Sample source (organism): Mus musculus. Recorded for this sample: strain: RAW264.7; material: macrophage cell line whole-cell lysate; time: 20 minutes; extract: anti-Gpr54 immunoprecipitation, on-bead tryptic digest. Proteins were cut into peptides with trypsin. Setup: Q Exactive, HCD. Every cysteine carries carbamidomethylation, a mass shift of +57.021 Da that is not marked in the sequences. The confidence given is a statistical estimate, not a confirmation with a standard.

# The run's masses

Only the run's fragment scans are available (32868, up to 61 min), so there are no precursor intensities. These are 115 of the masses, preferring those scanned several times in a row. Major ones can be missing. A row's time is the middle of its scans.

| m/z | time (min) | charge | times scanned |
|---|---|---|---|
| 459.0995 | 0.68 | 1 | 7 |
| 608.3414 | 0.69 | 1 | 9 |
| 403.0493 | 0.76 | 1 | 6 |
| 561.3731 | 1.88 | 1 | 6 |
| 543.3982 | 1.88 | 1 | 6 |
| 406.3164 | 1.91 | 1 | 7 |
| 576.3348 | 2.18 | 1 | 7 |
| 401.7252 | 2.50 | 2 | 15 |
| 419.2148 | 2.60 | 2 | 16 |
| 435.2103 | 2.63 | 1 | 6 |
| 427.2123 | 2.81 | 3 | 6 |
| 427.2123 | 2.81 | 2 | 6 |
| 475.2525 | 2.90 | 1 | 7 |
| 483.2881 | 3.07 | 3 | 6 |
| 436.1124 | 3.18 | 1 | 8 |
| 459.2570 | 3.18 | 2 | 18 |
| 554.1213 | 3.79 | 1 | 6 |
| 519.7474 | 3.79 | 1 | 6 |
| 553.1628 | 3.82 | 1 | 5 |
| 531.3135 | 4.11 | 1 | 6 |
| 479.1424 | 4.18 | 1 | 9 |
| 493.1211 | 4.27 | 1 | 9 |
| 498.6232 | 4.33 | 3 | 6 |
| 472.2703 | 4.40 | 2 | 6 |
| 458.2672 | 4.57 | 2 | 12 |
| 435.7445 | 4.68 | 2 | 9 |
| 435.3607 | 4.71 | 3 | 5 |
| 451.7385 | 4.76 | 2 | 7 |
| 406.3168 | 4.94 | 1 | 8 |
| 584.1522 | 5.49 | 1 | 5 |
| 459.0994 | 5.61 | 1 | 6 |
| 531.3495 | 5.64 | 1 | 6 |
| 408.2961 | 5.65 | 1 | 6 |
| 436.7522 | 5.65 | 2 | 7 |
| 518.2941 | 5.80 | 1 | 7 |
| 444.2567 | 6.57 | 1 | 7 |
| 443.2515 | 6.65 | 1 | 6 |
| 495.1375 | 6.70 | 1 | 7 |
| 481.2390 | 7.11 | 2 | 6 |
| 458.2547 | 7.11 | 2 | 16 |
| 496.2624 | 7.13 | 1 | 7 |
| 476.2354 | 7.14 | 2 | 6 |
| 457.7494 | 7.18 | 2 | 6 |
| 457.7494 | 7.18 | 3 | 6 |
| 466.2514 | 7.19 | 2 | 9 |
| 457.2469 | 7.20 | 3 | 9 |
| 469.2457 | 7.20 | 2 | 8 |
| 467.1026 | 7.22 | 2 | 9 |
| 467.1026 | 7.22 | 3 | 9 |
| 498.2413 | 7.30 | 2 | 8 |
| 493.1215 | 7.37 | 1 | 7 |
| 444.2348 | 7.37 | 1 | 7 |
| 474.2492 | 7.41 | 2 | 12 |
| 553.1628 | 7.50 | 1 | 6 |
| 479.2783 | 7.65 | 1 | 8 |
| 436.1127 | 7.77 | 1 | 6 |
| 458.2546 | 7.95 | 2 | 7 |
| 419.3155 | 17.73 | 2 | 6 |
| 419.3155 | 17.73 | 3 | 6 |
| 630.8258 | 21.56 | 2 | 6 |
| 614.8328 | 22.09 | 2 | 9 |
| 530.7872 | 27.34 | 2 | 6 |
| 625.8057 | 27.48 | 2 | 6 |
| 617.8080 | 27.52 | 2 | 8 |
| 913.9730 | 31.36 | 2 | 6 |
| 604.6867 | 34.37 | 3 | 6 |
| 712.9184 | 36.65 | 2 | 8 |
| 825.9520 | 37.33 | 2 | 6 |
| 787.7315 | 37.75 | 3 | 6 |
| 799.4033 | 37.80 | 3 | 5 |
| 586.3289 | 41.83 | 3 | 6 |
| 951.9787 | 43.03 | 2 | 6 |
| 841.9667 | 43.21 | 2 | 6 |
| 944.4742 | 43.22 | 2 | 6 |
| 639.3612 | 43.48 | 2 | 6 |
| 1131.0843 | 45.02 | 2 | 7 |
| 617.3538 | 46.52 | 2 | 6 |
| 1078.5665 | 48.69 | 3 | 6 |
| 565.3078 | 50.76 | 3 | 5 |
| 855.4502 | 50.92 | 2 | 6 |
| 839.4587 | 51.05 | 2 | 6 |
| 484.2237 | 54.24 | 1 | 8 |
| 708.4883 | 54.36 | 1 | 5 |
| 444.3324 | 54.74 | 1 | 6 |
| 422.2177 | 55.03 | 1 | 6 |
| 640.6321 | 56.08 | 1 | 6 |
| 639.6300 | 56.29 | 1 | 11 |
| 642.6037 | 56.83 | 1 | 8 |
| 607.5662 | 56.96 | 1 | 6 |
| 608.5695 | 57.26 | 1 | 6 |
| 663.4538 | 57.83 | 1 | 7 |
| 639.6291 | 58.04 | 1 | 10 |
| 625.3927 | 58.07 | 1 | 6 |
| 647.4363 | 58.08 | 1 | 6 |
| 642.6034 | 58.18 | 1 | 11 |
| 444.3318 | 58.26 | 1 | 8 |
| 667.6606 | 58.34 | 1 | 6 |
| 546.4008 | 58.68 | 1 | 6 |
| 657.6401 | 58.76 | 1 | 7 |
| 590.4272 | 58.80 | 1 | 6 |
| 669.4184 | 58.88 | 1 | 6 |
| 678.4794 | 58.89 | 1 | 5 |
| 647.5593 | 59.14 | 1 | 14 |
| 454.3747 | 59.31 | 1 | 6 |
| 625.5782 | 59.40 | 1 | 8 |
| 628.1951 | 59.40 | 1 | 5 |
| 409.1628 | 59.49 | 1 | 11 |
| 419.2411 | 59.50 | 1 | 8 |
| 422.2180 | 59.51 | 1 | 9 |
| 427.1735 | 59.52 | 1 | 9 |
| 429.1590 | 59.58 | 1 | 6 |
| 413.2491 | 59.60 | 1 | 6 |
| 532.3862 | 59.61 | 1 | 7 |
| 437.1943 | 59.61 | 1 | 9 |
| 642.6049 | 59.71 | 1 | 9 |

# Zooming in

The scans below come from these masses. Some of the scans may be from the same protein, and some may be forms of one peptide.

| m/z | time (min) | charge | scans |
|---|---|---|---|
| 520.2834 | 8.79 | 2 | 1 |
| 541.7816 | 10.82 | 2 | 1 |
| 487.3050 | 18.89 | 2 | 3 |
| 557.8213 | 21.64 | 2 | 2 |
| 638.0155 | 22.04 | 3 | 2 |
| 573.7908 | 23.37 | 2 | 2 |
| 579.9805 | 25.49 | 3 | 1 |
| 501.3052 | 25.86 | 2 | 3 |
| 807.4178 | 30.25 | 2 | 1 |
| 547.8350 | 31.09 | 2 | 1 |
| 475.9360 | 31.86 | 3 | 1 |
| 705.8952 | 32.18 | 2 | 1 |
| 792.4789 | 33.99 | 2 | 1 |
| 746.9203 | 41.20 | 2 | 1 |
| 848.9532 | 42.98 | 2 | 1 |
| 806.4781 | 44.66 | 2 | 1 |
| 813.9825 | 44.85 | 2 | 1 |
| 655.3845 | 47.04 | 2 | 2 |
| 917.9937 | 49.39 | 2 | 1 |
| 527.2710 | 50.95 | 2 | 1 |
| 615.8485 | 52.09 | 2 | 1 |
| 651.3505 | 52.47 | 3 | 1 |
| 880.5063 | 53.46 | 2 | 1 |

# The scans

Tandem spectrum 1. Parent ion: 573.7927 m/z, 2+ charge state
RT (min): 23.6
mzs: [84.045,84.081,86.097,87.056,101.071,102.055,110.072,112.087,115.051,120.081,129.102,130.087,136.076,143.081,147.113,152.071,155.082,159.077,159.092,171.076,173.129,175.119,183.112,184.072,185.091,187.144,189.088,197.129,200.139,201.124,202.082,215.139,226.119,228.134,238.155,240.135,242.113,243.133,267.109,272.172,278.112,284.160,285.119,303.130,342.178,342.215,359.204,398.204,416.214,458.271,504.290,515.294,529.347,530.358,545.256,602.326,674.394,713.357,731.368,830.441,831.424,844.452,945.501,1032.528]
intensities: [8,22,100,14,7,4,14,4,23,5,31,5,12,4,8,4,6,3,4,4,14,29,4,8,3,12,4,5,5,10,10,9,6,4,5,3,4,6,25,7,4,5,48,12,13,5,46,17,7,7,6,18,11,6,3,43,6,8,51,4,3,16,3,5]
Peak labels: y_1 +R = 175.12; y_3 +PS = 359.20; y_4 +V = 458.27; y_5 +G = 515.29; y_6 +S = 602.33; y_7 +E = 731.37; y_8 +L = 844.45; y_9 +T = 945.50; y_10 +S = 1032.53; b_1 +(carb)-A = 115.05; b_2 +S = 202.08; b_3 +T = 303.13; b_4 +L = 416.21; b_5 +E = 545.26; y_3-17 = 342.18; y_7-18 = 713.36; b_2-18 = 184.07; b_3-18 = 285.12; b_4-18 = 398.20; a_1 = 87.06; ST-18 internal = 171.08; PS internal = 185.09; TL-28 internal = 187.14; ST internal = 189.09; VP internal = 197.13; TL internal = 215.14; LE internal = 243.13; VPS internal = 284.16; Imm-E-18 = 84.05; Imm-L/I = 86.10; Imm-E = 102.06; Imm-R-17 = 112.09
Proposed peptides:
- (carb)-ASTLESGVPSR | good

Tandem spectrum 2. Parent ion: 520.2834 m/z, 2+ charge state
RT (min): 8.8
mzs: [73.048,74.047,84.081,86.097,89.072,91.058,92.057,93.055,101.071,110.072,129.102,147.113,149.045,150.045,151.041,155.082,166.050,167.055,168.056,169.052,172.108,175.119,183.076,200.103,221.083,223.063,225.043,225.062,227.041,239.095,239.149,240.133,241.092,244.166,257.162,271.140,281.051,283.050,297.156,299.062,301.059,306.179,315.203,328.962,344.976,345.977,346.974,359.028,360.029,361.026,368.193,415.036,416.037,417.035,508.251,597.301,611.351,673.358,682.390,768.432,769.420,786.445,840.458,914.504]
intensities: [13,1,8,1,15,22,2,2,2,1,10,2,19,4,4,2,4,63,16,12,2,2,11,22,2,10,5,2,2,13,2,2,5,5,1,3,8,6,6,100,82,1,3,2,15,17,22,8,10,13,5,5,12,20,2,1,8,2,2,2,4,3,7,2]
Peak labels: y_1 +K = 147.11; y_2 +P = 244.17; y_3 +A = 315.20; y_6 +PAQ = 611.35; y_6^2 = 306.18; y_7 +A = 682.39; y_8 +S = 769.42; y_9 +A = 840.46; b_2 +AQ = 200.10; b_3 +A = 271.14; b_7 = 597.30; y_1-18 = 129.10; b_2-17 = 183.08; b_6-18 = 508.25; a_2 = 172.11; Imm-K-17 = 84.08; Imm-Q = 101.07
Proposed peptides:
- AQASAPAQAPK | good

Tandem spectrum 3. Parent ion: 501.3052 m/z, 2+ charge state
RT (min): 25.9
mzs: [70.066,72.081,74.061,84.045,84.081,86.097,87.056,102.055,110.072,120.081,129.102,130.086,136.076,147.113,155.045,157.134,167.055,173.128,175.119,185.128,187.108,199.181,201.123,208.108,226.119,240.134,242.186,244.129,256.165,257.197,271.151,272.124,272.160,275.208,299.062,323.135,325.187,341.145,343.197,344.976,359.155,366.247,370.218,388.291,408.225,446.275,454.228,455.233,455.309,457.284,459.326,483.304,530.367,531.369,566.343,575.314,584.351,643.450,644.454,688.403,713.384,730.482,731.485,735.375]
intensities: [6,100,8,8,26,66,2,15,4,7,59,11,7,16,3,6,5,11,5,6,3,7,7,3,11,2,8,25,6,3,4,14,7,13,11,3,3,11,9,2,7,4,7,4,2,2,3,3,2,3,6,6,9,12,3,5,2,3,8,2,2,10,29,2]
Peak labels: y_1 +K = 147.11; y_2 +K = 275.21; y_3 +L = 388.29; y_4 +A = 459.33; y_5 +A = 530.37; y_6 +L = 643.45; y_7 +S = 730.48; b_3 +(fo)-SGV = 272.12; b_4 +S = 359.16; y_1-18 = 129.10; y_1-17 = 130.09; y_2-18 = 257.20; b_2-18 = 155.05; b_4-18 = 341.15; b_5-18 = 454.23; a_3 = 244.13; LA-28 internal = 157.13; SL-28 internal = 173.13; LA internal = 185.13; VS internal = 187.11; SL internal = 201.12; LK internal = 242.19; LAA internal = 256.17; SLA internal = 272.16; SLAA internal = 343.20; Imm-V = 72.08; Imm-K-17 = 84.08; Imm-L/I = 86.10
Proposed peptides:
- (fo)-SGVSLAALKK | good

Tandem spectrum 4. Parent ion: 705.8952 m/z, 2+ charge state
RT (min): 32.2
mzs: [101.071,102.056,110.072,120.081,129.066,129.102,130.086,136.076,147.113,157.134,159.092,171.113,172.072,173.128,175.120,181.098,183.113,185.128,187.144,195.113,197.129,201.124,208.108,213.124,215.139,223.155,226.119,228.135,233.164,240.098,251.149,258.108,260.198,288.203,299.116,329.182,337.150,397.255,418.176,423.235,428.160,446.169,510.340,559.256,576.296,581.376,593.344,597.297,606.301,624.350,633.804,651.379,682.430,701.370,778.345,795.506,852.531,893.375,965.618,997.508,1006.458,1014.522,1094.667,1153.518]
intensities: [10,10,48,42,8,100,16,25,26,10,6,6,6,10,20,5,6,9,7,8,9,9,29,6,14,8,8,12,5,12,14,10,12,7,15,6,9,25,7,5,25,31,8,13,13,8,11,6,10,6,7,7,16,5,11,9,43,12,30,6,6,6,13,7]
Peak labels: y_1 +K = 147.11; y_2 +I = 260.20; y_3 +H = 397.26; y_4 +L = 510.34; y_5 +A = 581.38; y_6 +T = 682.43; y_7 +I = 795.51; y_8 +G = 852.53; y_9 +L = 965.62; y_10 +E = 1094.67; b_3 +(fo)-CKE = 446.17; b_4 +L = 559.26; b_9 = 1014.52; b_10^2 +H = 576.30; y_1-18 = 129.10; y_1-17 = 130.09; b_2-18 = 299.12; b_3-18 = 428.16; b_9-17 = 997.51; a_3 = 418.18; AL-28 internal = 157.13; LG internal = 171.11; AL internal = 185.13; IT-28 internal = 187.14; IT-18 internal = 197.13; IT internal = 215.14; LH-28 internal = 223.16; LH internal = 251.15; TALH internal = 423.24; Imm-E = 102.06; Imm-H = 110.07
Proposed peptides:
- (fo)-CKELGITALHIK | good

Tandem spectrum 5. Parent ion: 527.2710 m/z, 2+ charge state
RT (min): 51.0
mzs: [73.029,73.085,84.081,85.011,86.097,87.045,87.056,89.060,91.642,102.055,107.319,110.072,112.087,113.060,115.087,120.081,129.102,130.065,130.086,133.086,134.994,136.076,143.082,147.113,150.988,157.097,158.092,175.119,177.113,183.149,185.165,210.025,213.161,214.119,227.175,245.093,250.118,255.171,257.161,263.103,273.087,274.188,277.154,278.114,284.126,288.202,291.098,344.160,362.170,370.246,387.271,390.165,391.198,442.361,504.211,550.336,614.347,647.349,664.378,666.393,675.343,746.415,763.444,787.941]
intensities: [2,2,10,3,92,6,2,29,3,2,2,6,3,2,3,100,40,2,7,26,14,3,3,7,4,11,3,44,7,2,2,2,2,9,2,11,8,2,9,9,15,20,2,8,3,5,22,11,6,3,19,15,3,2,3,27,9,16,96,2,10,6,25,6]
Peak labels: y_1 +R = 175.12; y_2 +V = 274.19; y_3 +L = 387.27; y_4 +Y = 550.34; y_5 +N = 664.38; y_6 +V = 763.44; b_2 +(fo)-DF = 291.10; b_3 +V = 390.17; b_4 +N = 504.21; y_1-17 = 158.09; y_2-17 = 257.16; y_3-17 = 370.25; y_5-17 = 647.35; y_6-17 = 746.42; b_2-18 = 273.09; a_2 = 263.10; a_3 = 362.17; LV-28 internal = 185.17; LV internal = 213.16; VN internal = 214.12; NY-28 internal = 250.12; YL internal = 277.15; NY internal = 278.11; NYL internal = 391.20; Imm-L/I = 86.10; Imm-N = 87.06; Imm-R-17 = 112.09; Imm-F = 120.08; Imm-Y = 136.08
Proposed peptides:
- (fo)-DFVNYLVR | good

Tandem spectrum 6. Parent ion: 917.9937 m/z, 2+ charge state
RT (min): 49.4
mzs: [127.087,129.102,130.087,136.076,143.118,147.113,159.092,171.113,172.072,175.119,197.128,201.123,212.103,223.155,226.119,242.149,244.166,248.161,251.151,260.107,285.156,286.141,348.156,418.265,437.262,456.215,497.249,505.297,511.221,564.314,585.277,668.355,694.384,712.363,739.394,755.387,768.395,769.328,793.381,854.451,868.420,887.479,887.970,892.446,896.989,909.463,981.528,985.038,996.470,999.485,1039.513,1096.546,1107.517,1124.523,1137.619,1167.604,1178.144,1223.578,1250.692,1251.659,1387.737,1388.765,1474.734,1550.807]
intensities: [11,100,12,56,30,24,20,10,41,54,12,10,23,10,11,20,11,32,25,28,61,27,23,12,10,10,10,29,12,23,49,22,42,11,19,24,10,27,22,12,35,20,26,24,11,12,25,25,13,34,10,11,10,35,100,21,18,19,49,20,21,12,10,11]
Peak labels: y_1 +K = 147.11; y_2 +T = 248.16; y_4 +GL = 418.27; y_5 +S = 505.30; y_6 +Y = 668.36; y_7 +A = 739.39; y_9 +IE = 981.53; y_11 +GV = 1137.62; y_12 +L = 1250.69; y_13 +H = 1387.74; y_13^2 = 694.38; y_14 +Y = 1550.81; b_1 +(carb)-Q = 172.07; b_2 +L = 285.16; b_4 +YH = 585.28; b_6 +LG = 755.39; b_7 +V = 854.45; b_10 +IEA = 1167.60; b_13 +YSG = 1474.73; y_1-18 = 129.10; y_1-17 = 130.09; parent-17^2 = 909.46; LG-28 internal = 143.12; LG internal = 171.11; HL-28 internal = 223.16; HL internal = 251.15; Imm-Y = 136.08
Proposed peptides:
- (carb)-QLYHLGVIEAYSGLTK | good

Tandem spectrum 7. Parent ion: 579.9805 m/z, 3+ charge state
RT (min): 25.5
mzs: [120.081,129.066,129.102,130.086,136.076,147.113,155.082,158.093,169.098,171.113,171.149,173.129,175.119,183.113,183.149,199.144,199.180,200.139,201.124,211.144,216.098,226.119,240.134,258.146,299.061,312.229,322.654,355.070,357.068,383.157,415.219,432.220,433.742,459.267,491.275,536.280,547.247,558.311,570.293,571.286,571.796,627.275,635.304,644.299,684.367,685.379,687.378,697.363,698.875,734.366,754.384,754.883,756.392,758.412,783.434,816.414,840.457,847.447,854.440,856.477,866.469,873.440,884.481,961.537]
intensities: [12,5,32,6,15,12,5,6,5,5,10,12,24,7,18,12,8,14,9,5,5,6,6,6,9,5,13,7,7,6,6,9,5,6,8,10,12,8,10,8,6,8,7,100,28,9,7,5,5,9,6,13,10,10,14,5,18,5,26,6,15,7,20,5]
Peak labels: y_1 +R = 175.12; y_5 = 547.25; y_6 +P = 644.30; y_6^2 = 322.65; y_8 +PI = 854.44; b_2 +IG = 171.11; b_6 = 684.37; b_7 +V = 783.43; b_8 +T = 884.48; b_9^2 +P = 491.28; y_1-17 = 158.09; y_6-17 = 627.28; b_8-18 = 866.47; b_8-18^2 = 433.74; VT-28 internal = 173.13; VT-18 internal = 183.11; PI-28 internal = 183.15; VT internal = 201.12; PI internal = 211.14
Proposed peptides:
- IGRIEDVTPIPSD(-h2o)STR | tentative
- IGRIEDVTPIPSDST(-h2o)R | speculative
- IGRIEDVTPIPSDS(-h2o)TR | speculative
- IGRIEDVTPIPS(-h2o)DSTR | speculative
Too few site-determining ions to place the modification firmly.

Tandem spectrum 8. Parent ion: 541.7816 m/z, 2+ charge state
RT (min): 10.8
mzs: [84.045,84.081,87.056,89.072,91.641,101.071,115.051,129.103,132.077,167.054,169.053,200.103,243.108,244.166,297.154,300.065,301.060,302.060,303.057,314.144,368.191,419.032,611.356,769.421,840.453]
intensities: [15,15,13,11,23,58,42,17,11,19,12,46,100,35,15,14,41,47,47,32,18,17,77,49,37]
Relative to scan 2, the neutral mass is about 43.00 Da heavier. Shared peaks include that scan's y_2, y_6, y_8 and y_9. Shifted by that mass: scan 2's b_3 to 314.14.
Peak labels: y_2 +PK = 244.17; y_6 = 611.36; y_8 +SA = 769.42; y_9 +A = 840.45; b_1 +(carb)-A = 115.05; b_2 +Q = 243.11; b_3 +A = 314.14; y_1-18 = 129.10; a_1 = 87.06; QA internal = 200.10; PAQ internal = 297.15; APAQ internal = 368.19; Imm-Q-17 = 84.05; Imm-K-17 = 84.08; Imm-Q = 101.07
Proposed peptides:
- (carb)-AQASAPAQAPK | good

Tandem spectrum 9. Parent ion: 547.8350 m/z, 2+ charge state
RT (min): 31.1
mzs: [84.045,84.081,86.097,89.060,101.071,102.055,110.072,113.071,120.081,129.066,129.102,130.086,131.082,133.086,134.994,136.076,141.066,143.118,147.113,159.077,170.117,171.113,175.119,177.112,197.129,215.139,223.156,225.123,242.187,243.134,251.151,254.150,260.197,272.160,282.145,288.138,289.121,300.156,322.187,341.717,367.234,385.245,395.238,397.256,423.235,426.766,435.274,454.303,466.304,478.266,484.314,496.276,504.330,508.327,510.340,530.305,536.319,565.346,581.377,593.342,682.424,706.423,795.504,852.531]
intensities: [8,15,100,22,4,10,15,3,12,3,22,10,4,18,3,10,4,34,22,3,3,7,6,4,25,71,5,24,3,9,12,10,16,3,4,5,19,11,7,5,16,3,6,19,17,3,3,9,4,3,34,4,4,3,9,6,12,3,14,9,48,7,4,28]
Relative to scan 4, the neutral mass is about 316.12 Da lighter. The peaks in common include scan 4's y_1, y_2, y_3, y_4, y_5, y_6, y_7 and y_8. Shifted by that mass: that scan's b_4 to 243.13 (b_2 here).
Peak labels: y_1 +K = 147.11; y_2 +I = 260.20; y_3 +H = 397.26; y_4 +L = 510.34; y_5 +A = 581.38; y_6 +T = 682.42; y_6^2 = 341.72; y_7 +I = 795.50; y_8 +G = 852.53; y_8^2 = 426.77; b_2 +EL = 243.13; b_3 +G = 300.16; y_1-18 = 129.10; y_1-17 = 130.09; y_2-18 = 242.19; b_2-18 = 225.12; b_3-18 = 282.15; b_5-18 = 496.28; a_1 = 102.06; a_2 = 215.14; a_3 = 272.16; LG-28 internal = 143.12; LG internal = 171.11; LH-28 internal = 223.16; LH internal = 251.15; ALH internal = 322.19; LGIT internal = 385.25; TALH internal = 423.24; ALHI internal = 435.27; Imm-E-18 = 84.05; Imm-K-17 = 84.08; Imm-L/I = 86.10; Imm-H = 110.07
Proposed peptides:
- ELGITALHIK | firm

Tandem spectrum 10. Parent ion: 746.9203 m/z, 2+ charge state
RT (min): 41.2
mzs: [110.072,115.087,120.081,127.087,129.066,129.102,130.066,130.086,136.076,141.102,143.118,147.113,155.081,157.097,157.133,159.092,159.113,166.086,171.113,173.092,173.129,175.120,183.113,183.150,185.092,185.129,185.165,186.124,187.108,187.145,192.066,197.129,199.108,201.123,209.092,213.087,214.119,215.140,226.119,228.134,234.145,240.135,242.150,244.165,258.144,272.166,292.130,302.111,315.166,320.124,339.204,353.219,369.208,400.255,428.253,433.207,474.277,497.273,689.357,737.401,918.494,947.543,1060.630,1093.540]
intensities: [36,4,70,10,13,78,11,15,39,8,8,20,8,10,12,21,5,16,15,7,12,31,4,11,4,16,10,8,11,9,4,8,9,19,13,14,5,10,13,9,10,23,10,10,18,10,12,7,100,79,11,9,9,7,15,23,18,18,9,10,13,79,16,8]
Peak labels: y_1 +R = 175.12; y_6 = 737.40; y_6^2 = 369.21; y_8 +PL = 947.54; y_8^2 = 474.28; y_9 +L = 1060.63; b_1 +(fo)-Y = 192.07; b_2 +Q = 320.12; b_3 +I = 433.21; b_2-18 = 302.11; a_2 = 292.13; QIP internal = 339.20; Imm-H = 110.07; Imm-Y = 136.08
Proposed peptides:
- (fo)-YQILPLHSQIPR | good

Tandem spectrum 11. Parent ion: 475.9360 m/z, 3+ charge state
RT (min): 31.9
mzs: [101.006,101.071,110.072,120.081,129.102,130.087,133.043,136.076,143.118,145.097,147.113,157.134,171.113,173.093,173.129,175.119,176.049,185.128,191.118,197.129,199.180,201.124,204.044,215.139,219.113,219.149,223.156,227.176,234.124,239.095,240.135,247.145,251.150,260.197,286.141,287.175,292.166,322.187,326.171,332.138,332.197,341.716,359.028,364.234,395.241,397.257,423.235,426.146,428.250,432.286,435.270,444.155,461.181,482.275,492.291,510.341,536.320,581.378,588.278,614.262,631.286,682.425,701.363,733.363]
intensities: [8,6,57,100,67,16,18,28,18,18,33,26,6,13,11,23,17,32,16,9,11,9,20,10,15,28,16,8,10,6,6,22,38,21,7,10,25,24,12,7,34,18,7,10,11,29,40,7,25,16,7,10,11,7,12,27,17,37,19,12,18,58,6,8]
Compared with scan 4, this peptide measures about 15.01 Da heavier. The peaks in common include that scan's y_1, y_2, y_3, y_4, y_5 and y_6. Shifted by that mass: that scan's b_3 to 461.18.
Peak labels: y_1 +K = 147.11; y_2 +I = 260.20; y_3 +H = 397.26; y_4 +L = 510.34; y_5 +A = 581.38; y_6 +T = 682.43; y_6^2 = 341.72; b_1 +(carb)-C = 204.04; b_2 +K = 332.14; b_3 +E = 461.18; b_5 +LG = 631.29; y_1-18 = 129.10; y_1-17 = 130.09; b_3-17 = 444.16; b_5-17 = 614.26; a_1 = 176.05; ALH internal = 322.19; LHI internal = 364.23; TALH internal = 423.24; KELG internal = 428.25; ALHI internal = 435.27; Imm-H = 110.07; Imm-C(cam) = 133.04
Proposed peptides:
- (carb)-CKELGITALHIK | good

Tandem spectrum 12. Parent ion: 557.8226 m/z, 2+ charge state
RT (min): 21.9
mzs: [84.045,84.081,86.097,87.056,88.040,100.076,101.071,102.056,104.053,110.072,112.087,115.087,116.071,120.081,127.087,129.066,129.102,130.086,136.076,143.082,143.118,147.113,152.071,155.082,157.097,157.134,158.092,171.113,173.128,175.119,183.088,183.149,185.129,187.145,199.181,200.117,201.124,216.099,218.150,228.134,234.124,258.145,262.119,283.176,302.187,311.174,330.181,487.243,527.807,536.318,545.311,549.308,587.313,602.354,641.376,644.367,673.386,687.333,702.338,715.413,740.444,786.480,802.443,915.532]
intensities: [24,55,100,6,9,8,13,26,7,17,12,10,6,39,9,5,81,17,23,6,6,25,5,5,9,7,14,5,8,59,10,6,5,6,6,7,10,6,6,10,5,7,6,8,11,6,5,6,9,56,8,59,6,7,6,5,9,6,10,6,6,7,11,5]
Peak labels: y_1 +R = 175.12; y_5 = 545.31; y_6 +V = 644.37; y_7 +A = 715.41; y_8 +S = 802.44; y_9 +I = 915.53; b_1 +(carb)-R = 200.12; b_6 = 641.38; b_7 +V = 740.44; y_1-17 = 158.09; parent-17^2 = 549.31; SAV internal = 258.15; Imm-E-18 = 84.05; Imm-L/I = 86.10; Imm-E = 102.06; Imm-R-17 = 112.09
Proposed peptides:
- (carb)-RISAVAVAER | good

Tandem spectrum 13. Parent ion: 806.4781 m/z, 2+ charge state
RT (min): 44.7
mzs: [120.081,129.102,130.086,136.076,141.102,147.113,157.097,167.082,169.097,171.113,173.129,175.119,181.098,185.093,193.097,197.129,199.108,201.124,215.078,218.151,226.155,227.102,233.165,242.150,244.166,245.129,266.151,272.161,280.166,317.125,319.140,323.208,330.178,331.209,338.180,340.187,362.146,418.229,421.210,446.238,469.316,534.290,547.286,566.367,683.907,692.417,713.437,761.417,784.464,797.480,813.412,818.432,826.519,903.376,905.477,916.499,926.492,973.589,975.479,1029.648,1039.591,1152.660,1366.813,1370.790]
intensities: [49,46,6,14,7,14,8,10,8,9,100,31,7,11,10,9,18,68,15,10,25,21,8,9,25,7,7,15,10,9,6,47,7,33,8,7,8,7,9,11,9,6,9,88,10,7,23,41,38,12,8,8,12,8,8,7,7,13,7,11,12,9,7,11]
Peak labels: y_1 +R = 175.12; y_9 = 1029.65; y_12^2 +PTR = 692.42; b_7 = 813.41; b_8 +I = 926.49; b_9 +I = 1039.59; b_10 +I = 1152.66; y_3-17 = 330.18; y_12-17 = 1366.81; y_12-17^2 = 683.91; a_2 = 201.12; parent-18^2 = 797.48
Proposed peptides:
- (fo)-VTPTRTEIIILATR | tentative
- VT(fo)PTRTEIIILATR | speculative
- VTPT(fo)RTEIIILATR | speculative
Too few site-determining ions to place the modification firmly.

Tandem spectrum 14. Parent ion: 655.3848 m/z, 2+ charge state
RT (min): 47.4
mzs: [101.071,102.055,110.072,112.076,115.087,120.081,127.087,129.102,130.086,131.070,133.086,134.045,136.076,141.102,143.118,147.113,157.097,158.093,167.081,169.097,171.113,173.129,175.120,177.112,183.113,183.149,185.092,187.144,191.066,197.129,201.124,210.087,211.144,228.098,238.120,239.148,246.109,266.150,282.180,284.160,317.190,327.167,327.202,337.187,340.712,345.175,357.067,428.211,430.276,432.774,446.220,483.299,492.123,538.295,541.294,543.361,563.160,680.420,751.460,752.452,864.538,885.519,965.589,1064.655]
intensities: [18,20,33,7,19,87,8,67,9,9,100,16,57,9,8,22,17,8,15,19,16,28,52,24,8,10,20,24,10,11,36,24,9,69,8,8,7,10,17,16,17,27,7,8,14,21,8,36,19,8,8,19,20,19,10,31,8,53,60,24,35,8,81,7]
Peak labels: y_1 +R = 175.12; y_3 +AA = 317.19; y_4 +L = 430.28; y_5 +L = 543.36; y_6 +H = 680.42; y_6^2 = 340.71; y_7 +A = 751.46; y_8 +L = 864.54; y_8^2 = 432.77; y_9 +T = 965.59; y_9^2 = 483.30; y_10 +V = 1064.66; b_2 +(carb)-TT = 246.11; b_3 +V = 345.18; b_4 +T = 446.22; y_1-17 = 158.09; b_2-18 = 228.10; b_3-18 = 327.17; b_4-18 = 428.21; b_5-18 = 541.29; TV-28 internal = 173.13; TV-18 internal = 183.11; TV internal = 201.12; Imm-H = 110.07
Proposed peptides:
- (carb)-TTVTLAHLLAAR | good

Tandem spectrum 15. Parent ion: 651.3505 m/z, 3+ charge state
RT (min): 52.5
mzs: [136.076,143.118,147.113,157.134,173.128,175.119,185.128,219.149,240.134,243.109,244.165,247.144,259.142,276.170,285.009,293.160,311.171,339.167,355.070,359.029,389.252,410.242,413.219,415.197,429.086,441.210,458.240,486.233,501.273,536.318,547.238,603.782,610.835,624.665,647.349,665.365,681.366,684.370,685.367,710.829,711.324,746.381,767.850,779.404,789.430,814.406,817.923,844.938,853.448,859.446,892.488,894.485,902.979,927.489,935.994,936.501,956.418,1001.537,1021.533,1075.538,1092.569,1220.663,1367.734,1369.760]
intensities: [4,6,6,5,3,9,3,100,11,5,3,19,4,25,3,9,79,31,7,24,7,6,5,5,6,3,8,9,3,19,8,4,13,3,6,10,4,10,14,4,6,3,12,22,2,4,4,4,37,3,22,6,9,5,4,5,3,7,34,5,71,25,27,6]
Peak labels: y_1 +R = 175.12; y_2 +T = 276.17; y_3 +L = 389.25; y_4 +F = 536.32; y_5 +E = 665.37; y_6 +N = 779.40; y_7 +L = 892.49; y_8 +E = 1021.53; y_9 +A = 1092.57; y_10 +K = 1220.66; y_10^2 = 610.84; y_11 +F = 1367.73; y_11^2 = 684.37; y_14^2 +D(-h2o)GI = 817.92; y_15^2 +A = 853.45; y_16^2 +V = 902.98; b_2 +FV = 247.14; b_4 +AD(-h2o) = 415.20; y_2-17 = 259.14; y_5-18 = 647.35; y_9-17 = 1075.54; y_15-17^2 = 844.94; a_2 = 219.15; AD(-h2o)GI internal = 339.17
Proposed peptides:
- FVAD(-h2o)GIFKAELNEFLTR | good

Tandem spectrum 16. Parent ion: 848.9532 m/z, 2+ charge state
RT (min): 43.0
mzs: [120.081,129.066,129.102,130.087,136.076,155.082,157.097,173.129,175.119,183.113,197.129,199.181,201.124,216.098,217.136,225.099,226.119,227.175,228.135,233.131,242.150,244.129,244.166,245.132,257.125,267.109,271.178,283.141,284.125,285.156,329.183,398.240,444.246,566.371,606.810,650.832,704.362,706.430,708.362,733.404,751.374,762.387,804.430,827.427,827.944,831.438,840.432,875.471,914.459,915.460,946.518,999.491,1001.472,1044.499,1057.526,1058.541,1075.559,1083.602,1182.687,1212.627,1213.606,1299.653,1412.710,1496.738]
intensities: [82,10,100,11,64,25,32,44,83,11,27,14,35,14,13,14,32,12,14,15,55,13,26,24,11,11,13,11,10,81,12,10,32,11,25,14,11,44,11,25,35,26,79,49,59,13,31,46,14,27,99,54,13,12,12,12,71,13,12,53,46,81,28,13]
Peak labels: y_1 +R = 175.12; y_6 = 733.40; y_7 +A = 804.43; y_8 +A = 875.47; y_9 +A = 946.52; y_10 +E = 1075.56; y_11 +H = 1212.63; y_11^2 = 606.81; y_12 +S = 1299.65; b_1 +(carb)-L = 157.10; b_2 +Q = 285.16; b_3 +I = 398.24; b_6 +SHE = 751.37; y_2-17 = 271.18; y_10-17 = 1058.54; y_14-17^2 = 762.39; a_1 = 129.10; parent-17^2 = 840.43; IS-28 internal = 173.13; IS-18 internal = 183.11; IS internal = 201.12; SH internal = 225.10; QI internal = 242.15; HE internal = 267.11; QIS internal = 329.18
Proposed peptides:
- (carb)-LQISHEAAACITALR | good

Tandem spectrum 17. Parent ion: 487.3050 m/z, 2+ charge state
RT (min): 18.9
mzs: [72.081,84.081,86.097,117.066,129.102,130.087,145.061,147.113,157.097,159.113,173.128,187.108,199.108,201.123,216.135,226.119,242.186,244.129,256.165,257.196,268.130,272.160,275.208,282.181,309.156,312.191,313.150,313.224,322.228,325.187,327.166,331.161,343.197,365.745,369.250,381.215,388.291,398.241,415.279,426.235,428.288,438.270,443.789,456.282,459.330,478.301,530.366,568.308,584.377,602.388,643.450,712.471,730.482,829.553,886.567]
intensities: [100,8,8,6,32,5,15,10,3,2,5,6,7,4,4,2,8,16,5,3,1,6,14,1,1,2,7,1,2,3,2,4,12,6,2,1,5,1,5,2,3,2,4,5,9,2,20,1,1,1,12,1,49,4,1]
Relative to scan 3, this peptide measures about 28.00 Da lighter. Shared peaks include scan 3's y_1, y_2, y_3, y_4, y_5, y_6 and y_7. Moved by the same mass: scan 3's b_3 to 244.13, b_4 to 331.16.
Peak labels: y_1 +K = 147.11; y_2 +K = 275.21; y_3 +L = 388.29; y_4 +A = 459.33; y_5 +A = 530.37; y_6 +L = 643.45; y_6^2 = 322.23; y_7 +S = 730.48; y_7^2 = 365.75; y_8 +V = 829.55; y_8^2 = 415.28; y_9 +G = 886.57; y_9^2 = 443.79; b_2 +SG = 145.06; b_3 +V = 244.13; b_4 +S = 331.16; y_1-18 = 129.10; y_1-17 = 130.09; y_2-18 = 257.20; y_7-18 = 712.47; b_3-18 = 226.12; b_4-18 = 313.15; b_5-18 = 426.24; b_7-18 = 568.31; a_2 = 117.07; a_3 = 216.14; parent-18^2 = 478.30; GV internal = 157.10; VS-28 internal = 159.11; SL-28 internal = 173.13; VS internal = 187.11; SL internal = 201.12; LK internal = 242.19; LAA internal = 256.17; SLA internal = 272.16; ALK internal = 313.22; SLAA internal = 343.20; LAAL internal = 369.25; Imm-V = 72.08; Imm-K-17 = 84.08; Imm-L/I = 86.10
Proposed peptides:
- SGVSLAALKK | firm

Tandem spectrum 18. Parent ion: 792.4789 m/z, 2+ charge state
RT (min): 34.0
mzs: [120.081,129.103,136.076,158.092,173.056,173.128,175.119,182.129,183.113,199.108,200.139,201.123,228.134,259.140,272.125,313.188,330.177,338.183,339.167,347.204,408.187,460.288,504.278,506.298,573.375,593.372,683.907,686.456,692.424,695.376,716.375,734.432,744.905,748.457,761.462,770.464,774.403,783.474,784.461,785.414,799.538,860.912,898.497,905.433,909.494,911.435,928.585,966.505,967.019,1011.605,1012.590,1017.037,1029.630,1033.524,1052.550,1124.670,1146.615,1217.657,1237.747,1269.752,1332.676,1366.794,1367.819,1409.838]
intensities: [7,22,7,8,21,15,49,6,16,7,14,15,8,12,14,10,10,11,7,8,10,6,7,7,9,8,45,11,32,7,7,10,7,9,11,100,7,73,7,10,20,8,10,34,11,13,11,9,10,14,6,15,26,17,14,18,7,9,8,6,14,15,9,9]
Peak labels: y_1 +R = 175.12; y_3 +AT = 347.20; y_4 +L = 460.29; y_5 +I = 573.38; y_6 +I = 686.46; y_7 +I = 799.54; y_8 +E = 928.59; y_9 +T = 1029.63; y_10^2 +R = 593.37; y_12^2 +PT = 692.42; b_2 +VT = 201.12; b_7 = 785.41; b_8 +I = 898.50; b_9^2 +I = 506.30; b_10 +I = 1124.67; b_11 +L = 1237.75; b_13 +AT = 1409.84; y_1-17 = 158.09; y_2-17 = 259.14; y_3-17 = 330.18; y_11-17 = 1269.75; y_12-17 = 1366.79; y_12-17^2 = 683.91; y_13-17^2 = 734.43; b_2-18 = 183.11; a_2 = 173.13; parent-18^2 = 783.47; TP internal = 199.11
Proposed peptides:
- VTPTRTEIIILATR | firm

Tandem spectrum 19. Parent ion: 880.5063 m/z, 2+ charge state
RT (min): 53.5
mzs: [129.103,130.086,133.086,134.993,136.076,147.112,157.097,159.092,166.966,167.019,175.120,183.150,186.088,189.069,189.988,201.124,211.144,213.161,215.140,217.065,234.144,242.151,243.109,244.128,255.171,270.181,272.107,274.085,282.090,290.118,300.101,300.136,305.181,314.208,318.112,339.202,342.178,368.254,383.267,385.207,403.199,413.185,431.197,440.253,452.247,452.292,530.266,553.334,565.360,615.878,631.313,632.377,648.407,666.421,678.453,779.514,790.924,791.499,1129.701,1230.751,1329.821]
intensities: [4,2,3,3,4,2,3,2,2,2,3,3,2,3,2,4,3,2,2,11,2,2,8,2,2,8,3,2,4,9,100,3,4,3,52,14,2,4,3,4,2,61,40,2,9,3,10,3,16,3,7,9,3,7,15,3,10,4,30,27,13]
Peak labels: y_1 +K = 147.11; y_2 +S = 234.14; y_3 +A = 305.18; y_4 +F = 452.25; y_7 +LLL = 791.50; y_10 +PLQ = 1129.70; y_10^2 = 565.36; y_11 +T = 1230.75; y_11^2 = 615.88; y_12 +V = 1329.82; b_2 +(fo)-GM = 217.07; b_3 +T = 318.11; b_4 +L = 431.20; b_5 +V = 530.27; b_6 +T = 631.31; y_1-18 = 129.10; y_1-17 = 130.09; b_3-18 = 300.10; b_4-18 = 413.19; a_2 = 189.07; a_3 = 290.12; a_4 = 403.20; PL-28 internal = 183.15; VT internal = 201.12; PL internal = 211.14; LV internal = 213.16; TL internal = 215.14; LQ internal = 242.15; TLV internal = 314.21; PLQ internal = 339.20; TPLQ internal = 440.25; PLQLLL internal = 678.45
Proposed peptides:
- (fo)-GMTLVTPLQLLLFASK | good

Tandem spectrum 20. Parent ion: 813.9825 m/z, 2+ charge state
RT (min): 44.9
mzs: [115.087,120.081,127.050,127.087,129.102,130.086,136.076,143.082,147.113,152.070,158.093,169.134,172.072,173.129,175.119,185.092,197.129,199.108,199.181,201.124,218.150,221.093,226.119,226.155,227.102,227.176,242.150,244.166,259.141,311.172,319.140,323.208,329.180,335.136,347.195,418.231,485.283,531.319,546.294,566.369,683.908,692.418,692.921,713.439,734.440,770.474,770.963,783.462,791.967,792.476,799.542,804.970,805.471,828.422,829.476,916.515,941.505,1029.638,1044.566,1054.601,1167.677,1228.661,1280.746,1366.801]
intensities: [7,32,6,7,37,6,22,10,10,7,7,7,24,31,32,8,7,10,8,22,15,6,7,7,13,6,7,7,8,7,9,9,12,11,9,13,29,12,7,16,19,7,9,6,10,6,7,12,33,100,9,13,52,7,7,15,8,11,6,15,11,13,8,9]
Against scan 18, the neutral mass is about 43.01 Da heavier. Shared peaks include scan 18's y_1, y_7, y_9 and y_12^2. Shifted by that mass: that scan's b_7 to 828.42, b_8 to 941.51, b_10 to 1167.68, b_11 to 1280.75.
Peak labels: y_1 +R = 175.12; y_7 = 799.54; y_9 +TE = 1029.64; y_12^2 +PTR = 692.42; b_1 +(carb)-V = 143.08; b_7 = 828.42; b_8 +I = 941.51; b_9 +I = 1054.60; b_10 +I = 1167.68; b_11 +L = 1280.75; y_1-17 = 158.09; y_2-17 = 259.14; y_12-17 = 1366.80; y_12-17^2 = 683.91; y_13-17^2 = 734.44; b_2-18 = 226.12; a_1 = 115.09; parent-18^2 = 804.97; parent-17^2 = 805.47; y_12^2+i = 692.92
Proposed peptides:
- (carb)-VTPTRTEIIILATR | fair

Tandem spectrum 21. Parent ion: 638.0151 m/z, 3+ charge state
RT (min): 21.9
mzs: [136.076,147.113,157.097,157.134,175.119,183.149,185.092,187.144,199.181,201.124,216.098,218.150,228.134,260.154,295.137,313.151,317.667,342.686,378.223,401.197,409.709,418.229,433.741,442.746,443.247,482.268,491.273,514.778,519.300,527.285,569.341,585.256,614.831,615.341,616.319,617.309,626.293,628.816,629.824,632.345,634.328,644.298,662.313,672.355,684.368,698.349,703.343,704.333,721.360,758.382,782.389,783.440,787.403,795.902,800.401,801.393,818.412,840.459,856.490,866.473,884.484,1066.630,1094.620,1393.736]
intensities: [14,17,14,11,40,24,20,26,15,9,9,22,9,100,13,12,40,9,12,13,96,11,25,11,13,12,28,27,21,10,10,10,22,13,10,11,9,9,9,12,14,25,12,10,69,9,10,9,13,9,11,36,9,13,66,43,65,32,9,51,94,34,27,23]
Peak labels: y_1 +R = 175.12; y_4 +STR = 519.30; y_4^2 = 260.15; y_5 +D = 634.33; y_5^2 = 317.67; y_6 +S = 721.36; y_7 +P = 818.41; y_7^2 = 409.71; y_9^2 +PI = 514.78; y_11^2 +VT = 614.83; y_12^2 +D = 672.36; b_5 = 569.34; b_6 +D = 684.37; b_6^2 = 342.69; b_7 +V = 783.44; b_8 +T = 884.48; b_8^2 = 442.75; b_9^2 +P = 491.27; b_10 +I = 1094.62; b_13 +PSD = 1393.74; y_5-18 = 616.32; y_6-18 = 703.34; y_6-17 = 704.33; y_7-18 = 800.40; y_7-17 = 801.39; y_7-17^2 = 401.20; b_8-18 = 866.47; b_8-18^2 = 433.74; b_9-18^2 = 482.27; a_8 = 856.49; a_10 = 1066.63; PS-28 internal = 157.10; PS internal = 185.09; VT internal = 201.12; PSDSTR internal = 644.30; b_8^2+i = 443.25
Proposed peptides:
- IGRIEDVTPIPSDSTRR | firm

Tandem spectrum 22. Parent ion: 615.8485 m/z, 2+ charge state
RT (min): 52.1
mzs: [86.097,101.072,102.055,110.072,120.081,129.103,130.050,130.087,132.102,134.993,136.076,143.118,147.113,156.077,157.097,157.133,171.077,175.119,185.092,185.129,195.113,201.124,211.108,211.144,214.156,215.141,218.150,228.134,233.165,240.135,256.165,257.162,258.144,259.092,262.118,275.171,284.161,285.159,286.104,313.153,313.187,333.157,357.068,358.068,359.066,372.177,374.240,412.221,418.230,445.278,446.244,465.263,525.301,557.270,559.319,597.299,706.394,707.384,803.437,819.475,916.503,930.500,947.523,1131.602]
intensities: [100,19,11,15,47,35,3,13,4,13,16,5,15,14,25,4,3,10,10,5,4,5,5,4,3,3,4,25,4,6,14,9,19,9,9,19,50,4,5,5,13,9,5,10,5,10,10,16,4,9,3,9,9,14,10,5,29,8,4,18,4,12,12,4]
Peak labels: y_1 +K = 147.11; y_2 +Q = 275.17; y_3 +V = 374.24; y_4 +A = 445.28; y_5 +N = 559.32; y_6 +F = 706.39; y_7 +L = 819.48; y_8 +Q = 947.52; b_2 +(fo)-GV = 185.09; b_3 +V = 284.16; b_4 +Q = 412.22; b_5 +L = 525.30; y_1-18 = 129.10; y_1-17 = 130.09; y_2-18 = 257.16; y_2-17 = 258.14; y_8-17 = 930.50; a_2 = 157.10; a_3 = 256.17; VQ internal = 228.13; FN internal = 262.12; FNA internal = 333.16; Imm-L/I = 86.10; Imm-Q = 101.07; Imm-F = 120.08
Proposed peptides:
- (fo)-GVVQLFNAVQK | good

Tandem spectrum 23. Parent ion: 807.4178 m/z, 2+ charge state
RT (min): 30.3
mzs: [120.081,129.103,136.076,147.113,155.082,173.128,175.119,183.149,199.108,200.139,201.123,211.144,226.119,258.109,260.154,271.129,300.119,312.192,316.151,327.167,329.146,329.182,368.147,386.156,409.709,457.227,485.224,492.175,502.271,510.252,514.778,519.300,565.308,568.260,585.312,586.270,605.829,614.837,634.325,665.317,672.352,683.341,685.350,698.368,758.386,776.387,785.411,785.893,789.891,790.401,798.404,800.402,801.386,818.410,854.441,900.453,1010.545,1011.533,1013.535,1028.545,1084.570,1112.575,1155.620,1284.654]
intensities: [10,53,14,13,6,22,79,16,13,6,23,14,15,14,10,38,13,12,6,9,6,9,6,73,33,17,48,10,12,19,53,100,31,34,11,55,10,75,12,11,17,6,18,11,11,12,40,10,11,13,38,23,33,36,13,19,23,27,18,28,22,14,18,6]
Against scan 21, the neutral mass is about 298.20 Da lighter. The peaks in common include that scan's y_1, y_4, y_5, y_7, y_7^2, y_9^2, y_11^2 and y_12^2. Moved by the same mass: that scan's b_6 to 386.16 (b_3 here), b_8 to 586.27 (b_5 here).
Peak labels: y_1 +R = 175.12; y_4 +STR = 519.30; y_5 +D = 634.33; y_7 +PS = 818.41; y_7^2 = 409.71; y_9 +PI = 1028.55; y_9^2 = 514.78; y_10^2 +T = 565.31; y_11^2 +V = 614.84; y_12^2 +D = 672.35; b_2 +(fo)-IE = 271.13; b_3 +D = 386.16; b_4 +V = 485.22; b_5 +T = 586.27; y_4-17 = 502.27; y_7-18 = 800.40; y_7-17 = 801.39; y_9-18 = 1010.55; y_9-17 = 1011.53; y_10-17 = 1112.58; y_11-18^2 = 605.83; b_3-18 = 368.15; b_5-18 = 568.26; b_6-18 = 665.32; a_4 = 457.23; parent-18^2 = 798.40; VT-28 internal = 173.13; PI-28 internal = 183.15; TP internal = 199.11; VT internal = 201.12; PI internal = 211.14; PSD internal = 300.12; TPI internal = 312.19; DVT internal = 316.15
Proposed peptides:
- (fo)-IEDVTPIPSDSTRR | good

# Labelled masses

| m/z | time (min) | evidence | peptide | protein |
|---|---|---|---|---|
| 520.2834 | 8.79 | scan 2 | AQASAPAQAPK | Rpl29 |
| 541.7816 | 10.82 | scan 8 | (carb)-AQASAPAQAPK | Rpl29 |
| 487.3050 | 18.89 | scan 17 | SGVSLAALKK | H1-2 (or a close relative) |
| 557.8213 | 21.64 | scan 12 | (carb)-RISAVAVAER | Dhx9 |
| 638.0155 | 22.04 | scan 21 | IGRIEDVTPIPSDSTRR | Rps14 |
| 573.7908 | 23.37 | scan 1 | (carb)-ASTLESGVPSR | - |
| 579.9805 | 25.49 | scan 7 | IGRIEDVTPIPSD(-h2o)STR (site uncertain) | Rps14 |
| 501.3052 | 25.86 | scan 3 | (fo)-SGVSLAALKK | H1-2 (or a close relative) |
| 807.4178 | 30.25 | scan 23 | (fo)-IEDVTPIPSDSTRR | Rps14 |
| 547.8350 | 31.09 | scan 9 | ELGITALHIK | Rps14 |
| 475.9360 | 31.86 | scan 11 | (carb)-CKELGITALHIK | Rps14 |
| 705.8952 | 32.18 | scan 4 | (fo)-CKELGITALHIK | Rps14 |
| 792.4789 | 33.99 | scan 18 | VTPTRTEIIILATR | Rps3 |
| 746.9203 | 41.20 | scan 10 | (fo)-YQILPLHSQIPR | Dhx9 |
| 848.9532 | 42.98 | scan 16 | (carb)-LQISHEAAACITALR | a variant or close relative of Dhx9 |
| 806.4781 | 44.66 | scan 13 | (fo)-VTPTRTEIIILATR (site uncertain) | Rps3 |
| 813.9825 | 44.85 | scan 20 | (carb)-VTPTRTEIIILATR (uncertain) | Rps3, if the peptide is right |
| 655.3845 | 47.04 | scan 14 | (carb)-TTVTLAHLLAAR | Fam98b |
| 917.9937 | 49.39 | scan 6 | (carb)-QLYHLGVIEAYSGLTK | Dhx9 |
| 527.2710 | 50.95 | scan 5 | (fo)-DFVNYLVR | Dhx9 |
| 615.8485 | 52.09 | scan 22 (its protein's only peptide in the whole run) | (fo)-GVVQLFNAVQK | Rrp15 (rests on one peptide) |
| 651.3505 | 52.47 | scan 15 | FVAD(-h2o)GIFKAELNEFLTR | Rps3 |
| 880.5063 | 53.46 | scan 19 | (fo)-GMTLVTPLQLLLFASK | Dhx9 |

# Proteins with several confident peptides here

- Scans 4, 7, 9, 11, 21 and 23: 5 peptides of Small ribosomal subunit protein uS11 (Rps14, P62264). These scans cover residues 85-96 and 126-142 of its 151 residues.
- Scans 5, 6, 10, 12, 16 and 19: 6 peptides of ATP-dependent RNA helicase A (Dhx9, O70133) or of its close relatives.
- Scans 13, 15 and 18: 2 peptides of Small ribosomal subunit protein uS3 (Rps3, P62908). These scans cover residues 11-27 and 41-54 of its 243 residues. Scan 20 may belong here too.